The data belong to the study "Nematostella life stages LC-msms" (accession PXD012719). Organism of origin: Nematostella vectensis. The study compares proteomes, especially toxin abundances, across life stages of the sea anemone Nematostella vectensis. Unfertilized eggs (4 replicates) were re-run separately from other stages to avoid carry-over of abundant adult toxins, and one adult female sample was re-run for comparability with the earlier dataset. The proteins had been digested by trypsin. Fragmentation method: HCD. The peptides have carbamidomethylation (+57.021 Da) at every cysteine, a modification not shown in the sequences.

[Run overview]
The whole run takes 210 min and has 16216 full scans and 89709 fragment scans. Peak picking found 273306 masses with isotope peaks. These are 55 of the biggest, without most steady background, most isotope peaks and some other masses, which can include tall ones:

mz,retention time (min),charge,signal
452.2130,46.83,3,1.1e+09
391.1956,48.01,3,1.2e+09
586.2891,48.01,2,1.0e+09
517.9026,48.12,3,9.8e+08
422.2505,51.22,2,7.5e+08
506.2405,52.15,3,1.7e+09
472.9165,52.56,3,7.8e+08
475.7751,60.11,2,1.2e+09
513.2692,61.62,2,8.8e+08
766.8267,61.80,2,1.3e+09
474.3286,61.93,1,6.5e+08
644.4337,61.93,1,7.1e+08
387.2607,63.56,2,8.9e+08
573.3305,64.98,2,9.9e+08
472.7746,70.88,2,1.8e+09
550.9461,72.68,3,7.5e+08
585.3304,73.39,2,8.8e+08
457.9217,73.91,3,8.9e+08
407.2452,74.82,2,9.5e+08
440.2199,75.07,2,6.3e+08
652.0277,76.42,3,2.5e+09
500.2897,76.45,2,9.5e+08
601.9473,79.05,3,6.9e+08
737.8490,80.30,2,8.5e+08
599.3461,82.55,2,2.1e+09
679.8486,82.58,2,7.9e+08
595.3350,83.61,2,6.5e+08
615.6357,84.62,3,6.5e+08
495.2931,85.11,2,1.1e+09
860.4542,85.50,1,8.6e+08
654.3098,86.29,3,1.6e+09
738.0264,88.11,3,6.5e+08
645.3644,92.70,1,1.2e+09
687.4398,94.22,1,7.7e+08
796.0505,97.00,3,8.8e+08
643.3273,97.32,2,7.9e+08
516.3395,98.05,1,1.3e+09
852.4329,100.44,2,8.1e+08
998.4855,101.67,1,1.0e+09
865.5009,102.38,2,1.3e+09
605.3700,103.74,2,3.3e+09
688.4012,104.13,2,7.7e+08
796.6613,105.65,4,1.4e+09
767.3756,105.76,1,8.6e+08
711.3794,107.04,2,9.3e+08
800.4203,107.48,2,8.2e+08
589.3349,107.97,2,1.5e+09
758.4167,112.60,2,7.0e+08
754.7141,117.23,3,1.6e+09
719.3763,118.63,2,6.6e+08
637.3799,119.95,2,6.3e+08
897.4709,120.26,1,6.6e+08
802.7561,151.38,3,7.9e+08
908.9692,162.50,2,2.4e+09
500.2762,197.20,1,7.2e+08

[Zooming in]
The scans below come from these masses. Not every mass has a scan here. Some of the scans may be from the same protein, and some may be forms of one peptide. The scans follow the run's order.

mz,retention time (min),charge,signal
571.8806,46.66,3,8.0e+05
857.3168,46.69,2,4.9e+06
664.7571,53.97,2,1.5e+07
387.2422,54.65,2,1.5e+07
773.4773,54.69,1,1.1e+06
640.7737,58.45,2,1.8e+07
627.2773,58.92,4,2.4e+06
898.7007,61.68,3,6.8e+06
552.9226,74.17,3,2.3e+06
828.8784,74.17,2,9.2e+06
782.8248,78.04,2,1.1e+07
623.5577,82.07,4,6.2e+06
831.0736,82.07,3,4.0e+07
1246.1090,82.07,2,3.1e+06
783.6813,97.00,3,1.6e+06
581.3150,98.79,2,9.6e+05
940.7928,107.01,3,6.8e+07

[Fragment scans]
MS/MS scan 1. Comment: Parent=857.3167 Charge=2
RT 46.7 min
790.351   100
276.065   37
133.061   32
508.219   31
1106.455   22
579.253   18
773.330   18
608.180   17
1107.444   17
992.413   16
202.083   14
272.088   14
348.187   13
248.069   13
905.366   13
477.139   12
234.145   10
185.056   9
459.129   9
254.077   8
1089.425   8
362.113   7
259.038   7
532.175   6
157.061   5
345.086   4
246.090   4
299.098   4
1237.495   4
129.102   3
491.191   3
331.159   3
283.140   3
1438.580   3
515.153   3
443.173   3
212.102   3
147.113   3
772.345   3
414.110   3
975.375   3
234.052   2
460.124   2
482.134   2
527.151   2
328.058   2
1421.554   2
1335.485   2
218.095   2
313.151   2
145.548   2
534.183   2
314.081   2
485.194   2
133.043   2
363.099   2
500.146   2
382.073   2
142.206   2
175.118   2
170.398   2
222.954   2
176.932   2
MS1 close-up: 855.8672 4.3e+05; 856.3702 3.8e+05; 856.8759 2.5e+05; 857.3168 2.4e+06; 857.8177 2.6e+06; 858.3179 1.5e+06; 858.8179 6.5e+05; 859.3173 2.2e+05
Shortlist:
1. DCSNMNSDPNACNSK (99%)
Peak identities: y(1) (147.113); y(2) (234.145); y(3) (348.187); y(4) (508.219); y(5) (579.253); y(7) (790.351); y(9) (992.413); y(10) (1106.455); y(11) (1237.495); y(13) (1438.580); b(2) (276.065); b(3) (363.099); b(4) (477.139); b(5) (608.180); y(1)-H2O (129.102); y(3)-NH3 (331.159); y(4)-NH3 (491.191); y(7)-H2O (772.345); y(7)-NH3 (773.330); y(9)-NH3 (975.375); y(10)-NH3 (1089.425); y(13)-NH3 (1421.554); b(3)-H2O (345.086); b(4)-H2O (459.129); a(2) (248.069); internal SN (202.083); internal PN (212.102); internal NM-CO (218.095); internal NM (246.090); internal PNA (283.140); internal CSN (362.113); internal PNAC (443.173); imm(C(cam)) (133.043)

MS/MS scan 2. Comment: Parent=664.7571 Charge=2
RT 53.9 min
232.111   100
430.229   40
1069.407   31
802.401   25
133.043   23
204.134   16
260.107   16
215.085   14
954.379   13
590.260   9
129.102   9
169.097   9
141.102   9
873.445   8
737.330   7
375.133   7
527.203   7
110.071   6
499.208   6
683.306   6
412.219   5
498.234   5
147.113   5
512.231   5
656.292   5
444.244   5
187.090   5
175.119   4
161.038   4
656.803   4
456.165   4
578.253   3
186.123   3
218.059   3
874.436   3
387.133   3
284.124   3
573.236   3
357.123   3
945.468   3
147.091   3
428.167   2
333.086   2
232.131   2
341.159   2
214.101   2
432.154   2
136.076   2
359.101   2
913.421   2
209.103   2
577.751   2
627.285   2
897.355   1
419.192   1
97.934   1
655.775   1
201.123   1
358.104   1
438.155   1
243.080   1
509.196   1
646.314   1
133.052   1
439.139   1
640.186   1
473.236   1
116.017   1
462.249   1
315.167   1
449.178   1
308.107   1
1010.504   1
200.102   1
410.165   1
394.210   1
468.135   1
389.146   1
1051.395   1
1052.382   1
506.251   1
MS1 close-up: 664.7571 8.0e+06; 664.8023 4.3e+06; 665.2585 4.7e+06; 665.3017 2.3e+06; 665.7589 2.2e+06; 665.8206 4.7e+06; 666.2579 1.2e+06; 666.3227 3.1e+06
Shortlist:
1. CVDGCFCPEGK (99%)
Peak identities: y(1) (147.113); y(2) (204.134); y(4) (430.229); y(5) (590.260); y(6) (737.330); y(7) (897.355); y(7)^2+ (449.178); y(8) (954.379); y(9) (1069.407); b(2) (260.107); b(3) (375.133); b(4) (432.154); y(1)-H2O (129.102); y(2)-H2O (186.123); y(3)-H2O (315.167); y(4)-H2O (412.219); y(5)-NH3 (573.236); y(9)-H2O (1051.395); y(9)-NH3 (1052.382); b(3)-H2O (357.123); a(1) (133.043); a(2) (232.111); internal GC (218.059); internal PEG (284.124); internal CF (308.107); internal DGC (333.086); internal CPE (387.133); internal CFC (468.135)

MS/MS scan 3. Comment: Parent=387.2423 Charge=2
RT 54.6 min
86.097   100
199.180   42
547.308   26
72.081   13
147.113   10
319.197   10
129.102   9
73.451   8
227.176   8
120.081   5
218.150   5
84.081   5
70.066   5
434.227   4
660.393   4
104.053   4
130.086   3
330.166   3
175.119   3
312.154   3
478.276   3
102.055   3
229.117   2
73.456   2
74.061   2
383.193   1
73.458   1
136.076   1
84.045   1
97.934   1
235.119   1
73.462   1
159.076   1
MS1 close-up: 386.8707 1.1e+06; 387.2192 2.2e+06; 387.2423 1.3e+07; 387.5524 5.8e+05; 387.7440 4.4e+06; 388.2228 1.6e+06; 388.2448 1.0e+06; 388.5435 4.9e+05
Shortlist:
1. LILDTAK (95%)
Peak identities: y(1) (147.113); y(2) (218.150); y(3) (319.197); y(4) (434.227); y(5) (547.308); y(6) (660.393); b(2) (227.176); y(1)-H2O (129.102); y(1)-NH3 (130.086); a(2) (199.180); internal LD (229.117); internal LDT-H2O (312.154); internal LDT (330.166); imm(T) (74.061); imm(K-NH3) (84.081); imm(L/I) (86.097)

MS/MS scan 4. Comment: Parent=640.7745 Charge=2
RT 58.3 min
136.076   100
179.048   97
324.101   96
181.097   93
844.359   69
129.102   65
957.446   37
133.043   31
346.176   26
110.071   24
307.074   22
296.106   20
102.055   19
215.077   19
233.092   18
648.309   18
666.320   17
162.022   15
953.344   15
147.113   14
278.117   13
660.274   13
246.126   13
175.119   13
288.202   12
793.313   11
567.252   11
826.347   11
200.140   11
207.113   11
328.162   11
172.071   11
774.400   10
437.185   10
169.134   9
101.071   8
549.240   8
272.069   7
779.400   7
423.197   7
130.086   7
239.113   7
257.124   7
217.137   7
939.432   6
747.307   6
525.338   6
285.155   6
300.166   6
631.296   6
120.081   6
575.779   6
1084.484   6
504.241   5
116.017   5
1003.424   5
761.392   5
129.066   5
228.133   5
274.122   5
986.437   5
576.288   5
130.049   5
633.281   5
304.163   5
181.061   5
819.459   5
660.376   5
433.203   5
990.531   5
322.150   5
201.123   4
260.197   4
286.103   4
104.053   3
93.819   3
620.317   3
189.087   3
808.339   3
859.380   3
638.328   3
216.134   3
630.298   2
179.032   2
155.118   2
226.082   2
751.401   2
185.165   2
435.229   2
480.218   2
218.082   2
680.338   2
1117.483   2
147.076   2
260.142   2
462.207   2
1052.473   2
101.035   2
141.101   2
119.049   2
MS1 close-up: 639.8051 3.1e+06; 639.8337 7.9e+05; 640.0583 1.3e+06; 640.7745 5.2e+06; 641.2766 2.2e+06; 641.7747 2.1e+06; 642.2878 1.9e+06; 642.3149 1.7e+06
Shortlist:
1. YCLPSHTGSVC (99%)
Peak identities: y(1) (179.048); y(2) (278.117); y(6) (660.274); y(7) (747.307); y(8) (844.359); y(9) (957.446); y(10) (1117.483); b(2) (324.101); b(3) (437.185); b(7) (859.380); b(9) (1003.424); y(8)-H2O (826.347); y(9)-H2O (939.432); b(10)-H2O (1084.484); a(2) (296.106); internal HT (239.113); internal CL-CO (246.126); internal CL (274.122); internal PSH (322.150); internal PSHT (423.197); internal PSHTG (480.218); internal PSHTGS (567.252); imm(H) (110.071); imm(C(cam)) (133.043); imm(Y) (136.076)

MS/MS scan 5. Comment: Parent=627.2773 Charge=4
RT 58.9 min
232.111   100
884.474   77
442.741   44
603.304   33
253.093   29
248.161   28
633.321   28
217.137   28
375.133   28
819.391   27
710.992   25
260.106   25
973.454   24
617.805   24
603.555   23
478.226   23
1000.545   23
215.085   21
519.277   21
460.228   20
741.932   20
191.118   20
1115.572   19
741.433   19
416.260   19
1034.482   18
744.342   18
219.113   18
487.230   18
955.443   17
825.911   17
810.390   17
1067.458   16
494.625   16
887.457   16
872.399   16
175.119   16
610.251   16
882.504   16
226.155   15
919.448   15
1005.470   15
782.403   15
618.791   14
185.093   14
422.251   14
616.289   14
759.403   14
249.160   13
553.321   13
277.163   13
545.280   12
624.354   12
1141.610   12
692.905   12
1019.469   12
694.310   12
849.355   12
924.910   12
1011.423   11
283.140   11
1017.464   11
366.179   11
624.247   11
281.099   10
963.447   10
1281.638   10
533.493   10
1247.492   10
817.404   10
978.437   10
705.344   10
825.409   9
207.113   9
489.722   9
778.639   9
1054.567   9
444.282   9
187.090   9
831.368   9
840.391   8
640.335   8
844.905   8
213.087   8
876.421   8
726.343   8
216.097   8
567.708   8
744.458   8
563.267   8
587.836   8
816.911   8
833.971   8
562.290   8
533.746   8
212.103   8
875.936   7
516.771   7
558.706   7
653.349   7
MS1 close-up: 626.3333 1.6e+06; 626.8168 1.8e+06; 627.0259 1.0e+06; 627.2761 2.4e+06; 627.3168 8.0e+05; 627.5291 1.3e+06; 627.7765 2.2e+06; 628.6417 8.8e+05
Shortlist:
1. CVDPGQCSCYHSGIPYAHGAIR at M+1 (99%)
Peak identities: y(1) (175.119); y(4) (416.260); y(5) (553.321); y(5)^2+ (277.163); y(6) (624.354); y(8) (884.474); y(8)^2+ (442.741); y(10) (1054.567); y(11) (1141.610); y(15)^2+ (844.905); y(16)^2+ (924.910); y(18)^2+ (1017.464); y(19)^3+ (710.992); y(19)^4+ (533.493); b(2) (260.106); b(3) (375.133); y(10)-NH3^2+ (519.277); a(2) (232.111); internal PGQ (283.140); y(19)^4+ M+1 (533.746)

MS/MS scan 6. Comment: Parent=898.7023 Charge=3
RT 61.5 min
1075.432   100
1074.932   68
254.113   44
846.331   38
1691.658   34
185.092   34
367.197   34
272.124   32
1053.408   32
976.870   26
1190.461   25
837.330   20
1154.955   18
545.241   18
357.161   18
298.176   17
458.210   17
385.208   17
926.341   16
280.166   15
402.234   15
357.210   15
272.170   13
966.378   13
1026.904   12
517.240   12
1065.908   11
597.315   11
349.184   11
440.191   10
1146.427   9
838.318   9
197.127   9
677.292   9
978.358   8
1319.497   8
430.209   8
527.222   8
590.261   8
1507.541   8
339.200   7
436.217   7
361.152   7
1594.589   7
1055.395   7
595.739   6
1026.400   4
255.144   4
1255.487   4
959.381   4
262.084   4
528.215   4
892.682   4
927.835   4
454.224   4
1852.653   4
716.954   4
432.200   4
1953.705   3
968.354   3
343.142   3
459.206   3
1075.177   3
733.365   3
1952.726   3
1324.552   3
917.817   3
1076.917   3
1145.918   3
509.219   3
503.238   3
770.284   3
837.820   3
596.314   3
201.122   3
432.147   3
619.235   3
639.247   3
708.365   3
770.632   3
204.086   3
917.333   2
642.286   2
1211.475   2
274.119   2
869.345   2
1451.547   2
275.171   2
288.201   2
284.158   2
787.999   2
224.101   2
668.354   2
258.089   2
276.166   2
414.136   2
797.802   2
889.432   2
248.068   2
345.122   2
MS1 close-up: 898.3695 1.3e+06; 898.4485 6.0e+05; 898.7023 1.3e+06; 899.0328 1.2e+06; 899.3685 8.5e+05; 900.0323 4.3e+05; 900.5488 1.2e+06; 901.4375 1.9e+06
Shortlist:
1. SPSLCPVTCPSGMEHSECSSACPR at M+1 (99%)
Peak identities: y(2) (272.170); y(3) (432.200); y(4) (503.238); y(5) (590.261); y(6) (677.292); y(7) (837.330); y(8) (966.378); y(9) (1053.408); y(10) (1190.461); y(10)^2+ (595.739); y(11) (1319.497); y(14) (1594.589); y(14)^2+ (797.802); y(15) (1691.658); y(15)^2+ (846.331); y(16)^2+ (926.341); y(17) (1952.726); y(17)^2+ (976.870); y(18)^2+ (1026.400); y(19)^2+ (1074.932); y(20)^2+ (1154.955); b(2) (185.092); b(3) (272.124); b(4) (385.208); b(5) (545.241); b(6) (642.286); b(22)^2+ (1211.475); y(2)-NH3 (255.144); y(15)-NH3^2+ (837.820); y(16)-H2O^2+ (917.333); y(16)-NH3^2+ (917.817); y(17)-NH3^2+ (968.354); y(19)-H2O^2+ (1065.908); y(20)-NH3^2+ (1146.427); b(3)-H2O (254.113); b(4)-H2O (367.197); b(5)-H2O (527.222); a(4) (357.210); a(5) (517.240); precursor-NH3^3+ (892.682); internal PV (197.127); internal SL (201.122); internal CS (248.068); internal CP (258.089); internal TC (262.084); internal LC (274.119); internal PSL-H2O (280.166); internal PSL (298.176); internal SLC-H2O (343.142); internal CPS (345.122); internal CPV (357.161); internal SLC (361.152); y(15)-NH3^2+ M+1 (838.318); y(18)^2+ M+1 (1026.904); y(19)^2+ M+1 (1075.432)

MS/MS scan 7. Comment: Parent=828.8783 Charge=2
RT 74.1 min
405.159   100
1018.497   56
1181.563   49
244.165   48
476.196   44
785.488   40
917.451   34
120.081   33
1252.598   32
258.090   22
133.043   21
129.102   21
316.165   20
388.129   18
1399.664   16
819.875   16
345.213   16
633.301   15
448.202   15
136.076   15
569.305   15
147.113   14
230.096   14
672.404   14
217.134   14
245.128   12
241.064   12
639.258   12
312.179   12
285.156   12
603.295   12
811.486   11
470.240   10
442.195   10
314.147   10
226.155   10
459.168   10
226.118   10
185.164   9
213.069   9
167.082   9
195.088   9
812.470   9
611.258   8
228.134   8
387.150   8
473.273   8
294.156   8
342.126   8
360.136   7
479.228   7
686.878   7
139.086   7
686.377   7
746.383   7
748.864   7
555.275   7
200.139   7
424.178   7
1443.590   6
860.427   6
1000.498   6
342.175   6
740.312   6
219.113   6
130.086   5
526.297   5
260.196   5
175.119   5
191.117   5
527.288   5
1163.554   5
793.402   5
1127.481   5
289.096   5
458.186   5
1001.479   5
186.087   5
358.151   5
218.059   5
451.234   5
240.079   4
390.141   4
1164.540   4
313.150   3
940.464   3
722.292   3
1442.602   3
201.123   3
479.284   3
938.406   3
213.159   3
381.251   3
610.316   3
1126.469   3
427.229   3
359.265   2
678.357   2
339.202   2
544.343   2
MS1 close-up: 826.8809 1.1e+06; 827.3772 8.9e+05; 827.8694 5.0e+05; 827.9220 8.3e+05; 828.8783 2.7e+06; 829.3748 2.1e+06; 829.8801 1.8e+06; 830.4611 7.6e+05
Shortlist:
1. CPFAYTGNLCQTPK (99%)
Peak identities: y(1) (147.113); y(2) (244.165); y(3) (345.213); y(4) (473.273); y(5) (633.301); y(6) (746.383); y(7) (860.427); y(8) (917.451); y(9) (1018.497); y(10) (1181.563); y(11) (1252.598); y(12) (1399.664); y(13)^2+ (748.864); b(2) (258.090); b(3) (405.159); b(4) (476.196); b(5) (639.258); b(6) (740.312); y(1)-H2O (129.102); y(1)-NH3 (130.086); y(2)-H2O (226.155); y(9)-NH3 (1001.479); y(10)-H2O (1163.554); y(10)-NH3 (1164.540); b(2)-H2O (240.079); b(3)-H2O (387.150); b(4)-H2O (458.186); b(6)-H2O (722.292); a(1) (133.043); a(2) (230.096); a(4) (448.202); precursor-H2O^2+ (819.875); internal FA-CO (191.117); internal NL-CO (200.139); internal PF-CO (217.134); internal FA (219.113); internal NL (228.134); internal PF (245.128); internal GNL (285.156); internal CQ (289.096); internal PFA (316.165); internal CQT (390.141); internal PFAY (479.228); imm(F) (120.081); imm(Y) (136.076)

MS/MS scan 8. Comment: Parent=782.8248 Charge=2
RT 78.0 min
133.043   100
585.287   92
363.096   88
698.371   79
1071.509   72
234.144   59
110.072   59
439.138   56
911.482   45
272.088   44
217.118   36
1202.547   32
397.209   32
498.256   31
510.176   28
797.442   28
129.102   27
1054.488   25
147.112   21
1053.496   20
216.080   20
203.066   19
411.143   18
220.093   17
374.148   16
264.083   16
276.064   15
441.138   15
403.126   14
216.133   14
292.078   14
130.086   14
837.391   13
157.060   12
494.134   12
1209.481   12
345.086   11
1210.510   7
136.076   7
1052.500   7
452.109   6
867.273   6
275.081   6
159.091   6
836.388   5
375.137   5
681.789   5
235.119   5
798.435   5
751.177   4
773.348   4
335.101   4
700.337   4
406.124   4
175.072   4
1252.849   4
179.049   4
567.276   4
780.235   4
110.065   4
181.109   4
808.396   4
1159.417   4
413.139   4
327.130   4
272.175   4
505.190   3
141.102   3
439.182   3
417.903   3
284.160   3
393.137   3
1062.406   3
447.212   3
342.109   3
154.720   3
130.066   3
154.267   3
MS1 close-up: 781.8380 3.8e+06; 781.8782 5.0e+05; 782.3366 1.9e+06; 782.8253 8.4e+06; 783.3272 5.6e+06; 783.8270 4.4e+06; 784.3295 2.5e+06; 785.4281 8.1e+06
Shortlist:
1. SDCMCNVLSTYSK (99%)
Peak identities: y(1) (147.112); y(2) (234.144); y(3) (397.209); y(4) (498.256); y(5) (585.287); y(6) (698.371); y(7) (797.442); y(8) (911.482); y(9) (1071.509); y(10) (1202.547); y(11)^2+ (681.789); b(2) (203.066); b(3) (363.096); b(4) (494.134); b(7) (867.273); y(1)-H2O (129.102); y(1)-NH3 (130.086); y(2)-H2O (216.133); y(2)-NH3 (217.118); y(5)-H2O (567.276); y(9)-H2O (1053.496); y(9)-NH3 (1054.488); b(3)-H2O (345.086); b(6)-NH3 (751.177); a(2) (175.072); a(3) (335.101); internal CM-CO (264.083); internal CN (275.081); internal DC (276.064); internal CM (292.078); internal CNV (374.148); internal MCN (406.124); internal STYS (439.182); internal CMC (452.109); internal MCNV (505.190); imm(C(cam)) (133.043); imm(Y) (136.076)

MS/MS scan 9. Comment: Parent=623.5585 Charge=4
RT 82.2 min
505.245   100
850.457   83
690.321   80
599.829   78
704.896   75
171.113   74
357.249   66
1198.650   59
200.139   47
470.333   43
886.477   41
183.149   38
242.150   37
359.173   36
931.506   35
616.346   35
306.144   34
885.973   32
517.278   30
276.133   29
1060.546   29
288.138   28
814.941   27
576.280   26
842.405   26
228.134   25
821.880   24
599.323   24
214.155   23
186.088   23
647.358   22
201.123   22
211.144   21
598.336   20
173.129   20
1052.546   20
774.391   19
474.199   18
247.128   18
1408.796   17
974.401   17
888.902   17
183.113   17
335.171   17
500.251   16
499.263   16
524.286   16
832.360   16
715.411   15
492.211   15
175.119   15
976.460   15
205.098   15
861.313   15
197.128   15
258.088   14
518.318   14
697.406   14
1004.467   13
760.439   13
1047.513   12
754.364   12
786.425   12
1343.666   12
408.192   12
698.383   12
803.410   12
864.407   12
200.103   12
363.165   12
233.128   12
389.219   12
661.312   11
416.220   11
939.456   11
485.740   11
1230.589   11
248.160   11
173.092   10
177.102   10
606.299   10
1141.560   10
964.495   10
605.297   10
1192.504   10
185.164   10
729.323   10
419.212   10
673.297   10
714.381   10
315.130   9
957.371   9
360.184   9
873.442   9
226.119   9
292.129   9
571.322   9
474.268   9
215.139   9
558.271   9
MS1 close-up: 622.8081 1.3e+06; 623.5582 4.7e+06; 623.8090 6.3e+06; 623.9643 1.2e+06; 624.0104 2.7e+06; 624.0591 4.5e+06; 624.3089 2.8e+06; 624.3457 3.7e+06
Shortlist:
1. QIFQVVLNNDKNCDINAPCTK (99%)
Peak identities: y(2) (248.160); y(3) (408.192); y(4) (505.245); y(5) (576.280); y(6) (690.321); y(7) (803.410); y(10) (1192.504); y(14)^2+ (832.360); y(15)^2+ (888.902); b(2) (242.150); b(3) (389.219); b(4) (517.278); b(5) (616.346); b(6) (715.411); y(5)-H2O (558.271); y(6)-NH3 (673.297); b(4)-H2O (499.263); b(4)-NH3 (500.251); b(5)-H2O (598.336); b(5)-NH3 (599.323); b(6)-H2O (697.406); b(6)-NH3 (698.383); a(2) (214.155); internal FQVV (474.268)

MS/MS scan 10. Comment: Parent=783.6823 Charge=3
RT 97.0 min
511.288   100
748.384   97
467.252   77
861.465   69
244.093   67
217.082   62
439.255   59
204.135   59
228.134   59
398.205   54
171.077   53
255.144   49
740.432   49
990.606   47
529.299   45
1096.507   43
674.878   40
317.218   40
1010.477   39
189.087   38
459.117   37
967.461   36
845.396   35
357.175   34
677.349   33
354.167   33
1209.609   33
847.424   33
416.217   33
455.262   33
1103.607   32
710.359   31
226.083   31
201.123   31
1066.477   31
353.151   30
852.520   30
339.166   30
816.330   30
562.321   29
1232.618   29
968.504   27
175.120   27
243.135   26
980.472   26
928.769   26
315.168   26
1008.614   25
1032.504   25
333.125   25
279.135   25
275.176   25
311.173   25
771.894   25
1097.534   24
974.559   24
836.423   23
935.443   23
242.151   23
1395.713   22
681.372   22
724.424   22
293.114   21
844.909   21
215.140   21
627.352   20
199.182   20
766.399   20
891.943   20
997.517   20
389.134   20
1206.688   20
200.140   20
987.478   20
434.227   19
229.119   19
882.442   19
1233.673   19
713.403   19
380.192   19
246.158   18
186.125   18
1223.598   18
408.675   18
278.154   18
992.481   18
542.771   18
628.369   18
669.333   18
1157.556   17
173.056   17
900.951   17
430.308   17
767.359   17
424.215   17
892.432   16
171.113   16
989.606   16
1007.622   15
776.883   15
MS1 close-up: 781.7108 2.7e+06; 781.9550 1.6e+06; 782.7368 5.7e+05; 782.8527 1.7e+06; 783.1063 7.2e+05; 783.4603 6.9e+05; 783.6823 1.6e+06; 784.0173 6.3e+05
Shortlist:
1. TDGDCQEFYEELIADKTEGK at M+1 (99%)
Peak identities: y(2) (204.135); y(4) (434.227); y(5) (562.321); y(6) (677.349); y(7) (748.384); y(8) (861.465); y(9) (974.559); y(10) (1103.607); y(11) (1232.618); y(12) (1395.713); y(13)^2+ (771.894); y(14)^2+ (836.423); y(16)^2+ (980.472); y(18)^2+ (1066.477); b(2) (217.082); b(4) (389.134); y(2)-H2O (186.125); y(3)-H2O (315.168); y(4)-H2O (416.217); a(2) (189.087)

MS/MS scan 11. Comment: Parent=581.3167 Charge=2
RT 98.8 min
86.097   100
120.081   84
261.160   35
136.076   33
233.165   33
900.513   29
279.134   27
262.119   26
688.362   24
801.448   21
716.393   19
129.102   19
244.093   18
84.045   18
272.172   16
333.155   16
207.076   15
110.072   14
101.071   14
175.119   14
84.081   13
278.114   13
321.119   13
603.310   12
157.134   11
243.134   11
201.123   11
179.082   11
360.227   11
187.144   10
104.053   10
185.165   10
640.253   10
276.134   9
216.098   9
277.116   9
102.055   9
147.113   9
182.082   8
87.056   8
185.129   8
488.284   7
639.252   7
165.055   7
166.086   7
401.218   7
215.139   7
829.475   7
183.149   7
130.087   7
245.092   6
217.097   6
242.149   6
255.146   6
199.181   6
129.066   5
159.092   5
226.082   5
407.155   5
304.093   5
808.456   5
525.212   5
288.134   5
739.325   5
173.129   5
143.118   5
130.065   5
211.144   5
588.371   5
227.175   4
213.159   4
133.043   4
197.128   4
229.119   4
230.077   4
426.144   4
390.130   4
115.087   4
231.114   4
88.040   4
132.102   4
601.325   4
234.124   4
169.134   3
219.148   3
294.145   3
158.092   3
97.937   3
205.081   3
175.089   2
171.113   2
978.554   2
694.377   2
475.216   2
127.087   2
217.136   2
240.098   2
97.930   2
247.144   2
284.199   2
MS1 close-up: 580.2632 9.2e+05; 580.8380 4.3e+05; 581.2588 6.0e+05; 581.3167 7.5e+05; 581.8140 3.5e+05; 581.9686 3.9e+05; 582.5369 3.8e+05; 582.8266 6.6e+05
Shortlist:
1. FNALLDLAER (99%)
Peak identities: y(1) (175.119); y(4) (488.284); y(5) (603.310); y(6) (716.393); y(7) (829.475); y(8) (900.513); b(2) (262.119); b(3) (333.155); y(1)-NH3 (158.092); b(2)-NH3 (245.092); a(2) (234.124); imm(E-H2O) (84.045); imm(L/I) (86.097); imm(N) (87.056); imm(D) (88.040); imm(E) (102.055); imm(F) (120.081)

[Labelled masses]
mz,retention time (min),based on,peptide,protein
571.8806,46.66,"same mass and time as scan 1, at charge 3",DCSNMNSDPNACNSK,Uncharacterized protein (A7RWN6)
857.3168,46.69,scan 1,DCSNMNSDPNACNSK,Uncharacterized protein (A7RWN6)
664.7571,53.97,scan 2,CVDGCFCPEGK,Uncharacterized protein (A7RWN6)
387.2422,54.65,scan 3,LILDTAK,Uncharacterized protein (A7RWN6)
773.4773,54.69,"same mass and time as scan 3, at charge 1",LILDTAK,Uncharacterized protein (A7RWN6)
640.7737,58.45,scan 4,YCLPSHTGSVC,Uncharacterized protein (A7RWN6)
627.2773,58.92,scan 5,CVDPGQCSCYHSGIPYAHGAIR at M+1,Uncharacterized protein (A7RWN6)
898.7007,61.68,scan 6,SPSLCPVTCPSGMEHSECSSACPR at M+1,Uncharacterized protein (A7RWN6)
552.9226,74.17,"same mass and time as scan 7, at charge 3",CPFAYTGNLCQTPK,Uncharacterized protein (A7RWN6)
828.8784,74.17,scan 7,CPFAYTGNLCQTPK,Uncharacterized protein (A7RWN6)
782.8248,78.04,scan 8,SDCMCNVLSTYSK,Uncharacterized protein (A7RWN6)
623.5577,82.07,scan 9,QIFQVVLNNDKNCDINAPCTK,Uncharacterized protein (A7RWN6)
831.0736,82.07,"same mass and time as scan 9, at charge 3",QIFQVVLNNDKNCDINAPCTK,Uncharacterized protein (A7RWN6)
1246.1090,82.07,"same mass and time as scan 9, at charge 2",QIFQVVLNNDKNCDINAPCTK,Uncharacterized protein (A7RWN6)
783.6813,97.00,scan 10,TDGDCQEFYEELIADKTEGK at M+1,Uncharacterized protein (A7RWN6)
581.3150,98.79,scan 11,FNALLDLAER,Uncharacterized protein (A7RWN6)
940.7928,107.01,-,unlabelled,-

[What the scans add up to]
- Scans 1, 2, 3, 4, 5, 6, 7, 8, 9, 10 and 11: 11 peptides of Uncharacterized protein (NEMVEDRAFT_v1g203270, A7RWN6). These scans cover residues 89-118, 308-321, 338-344, 388-398, 513-533, 725-737, 751-800 and 807-828 of its 1633 residues.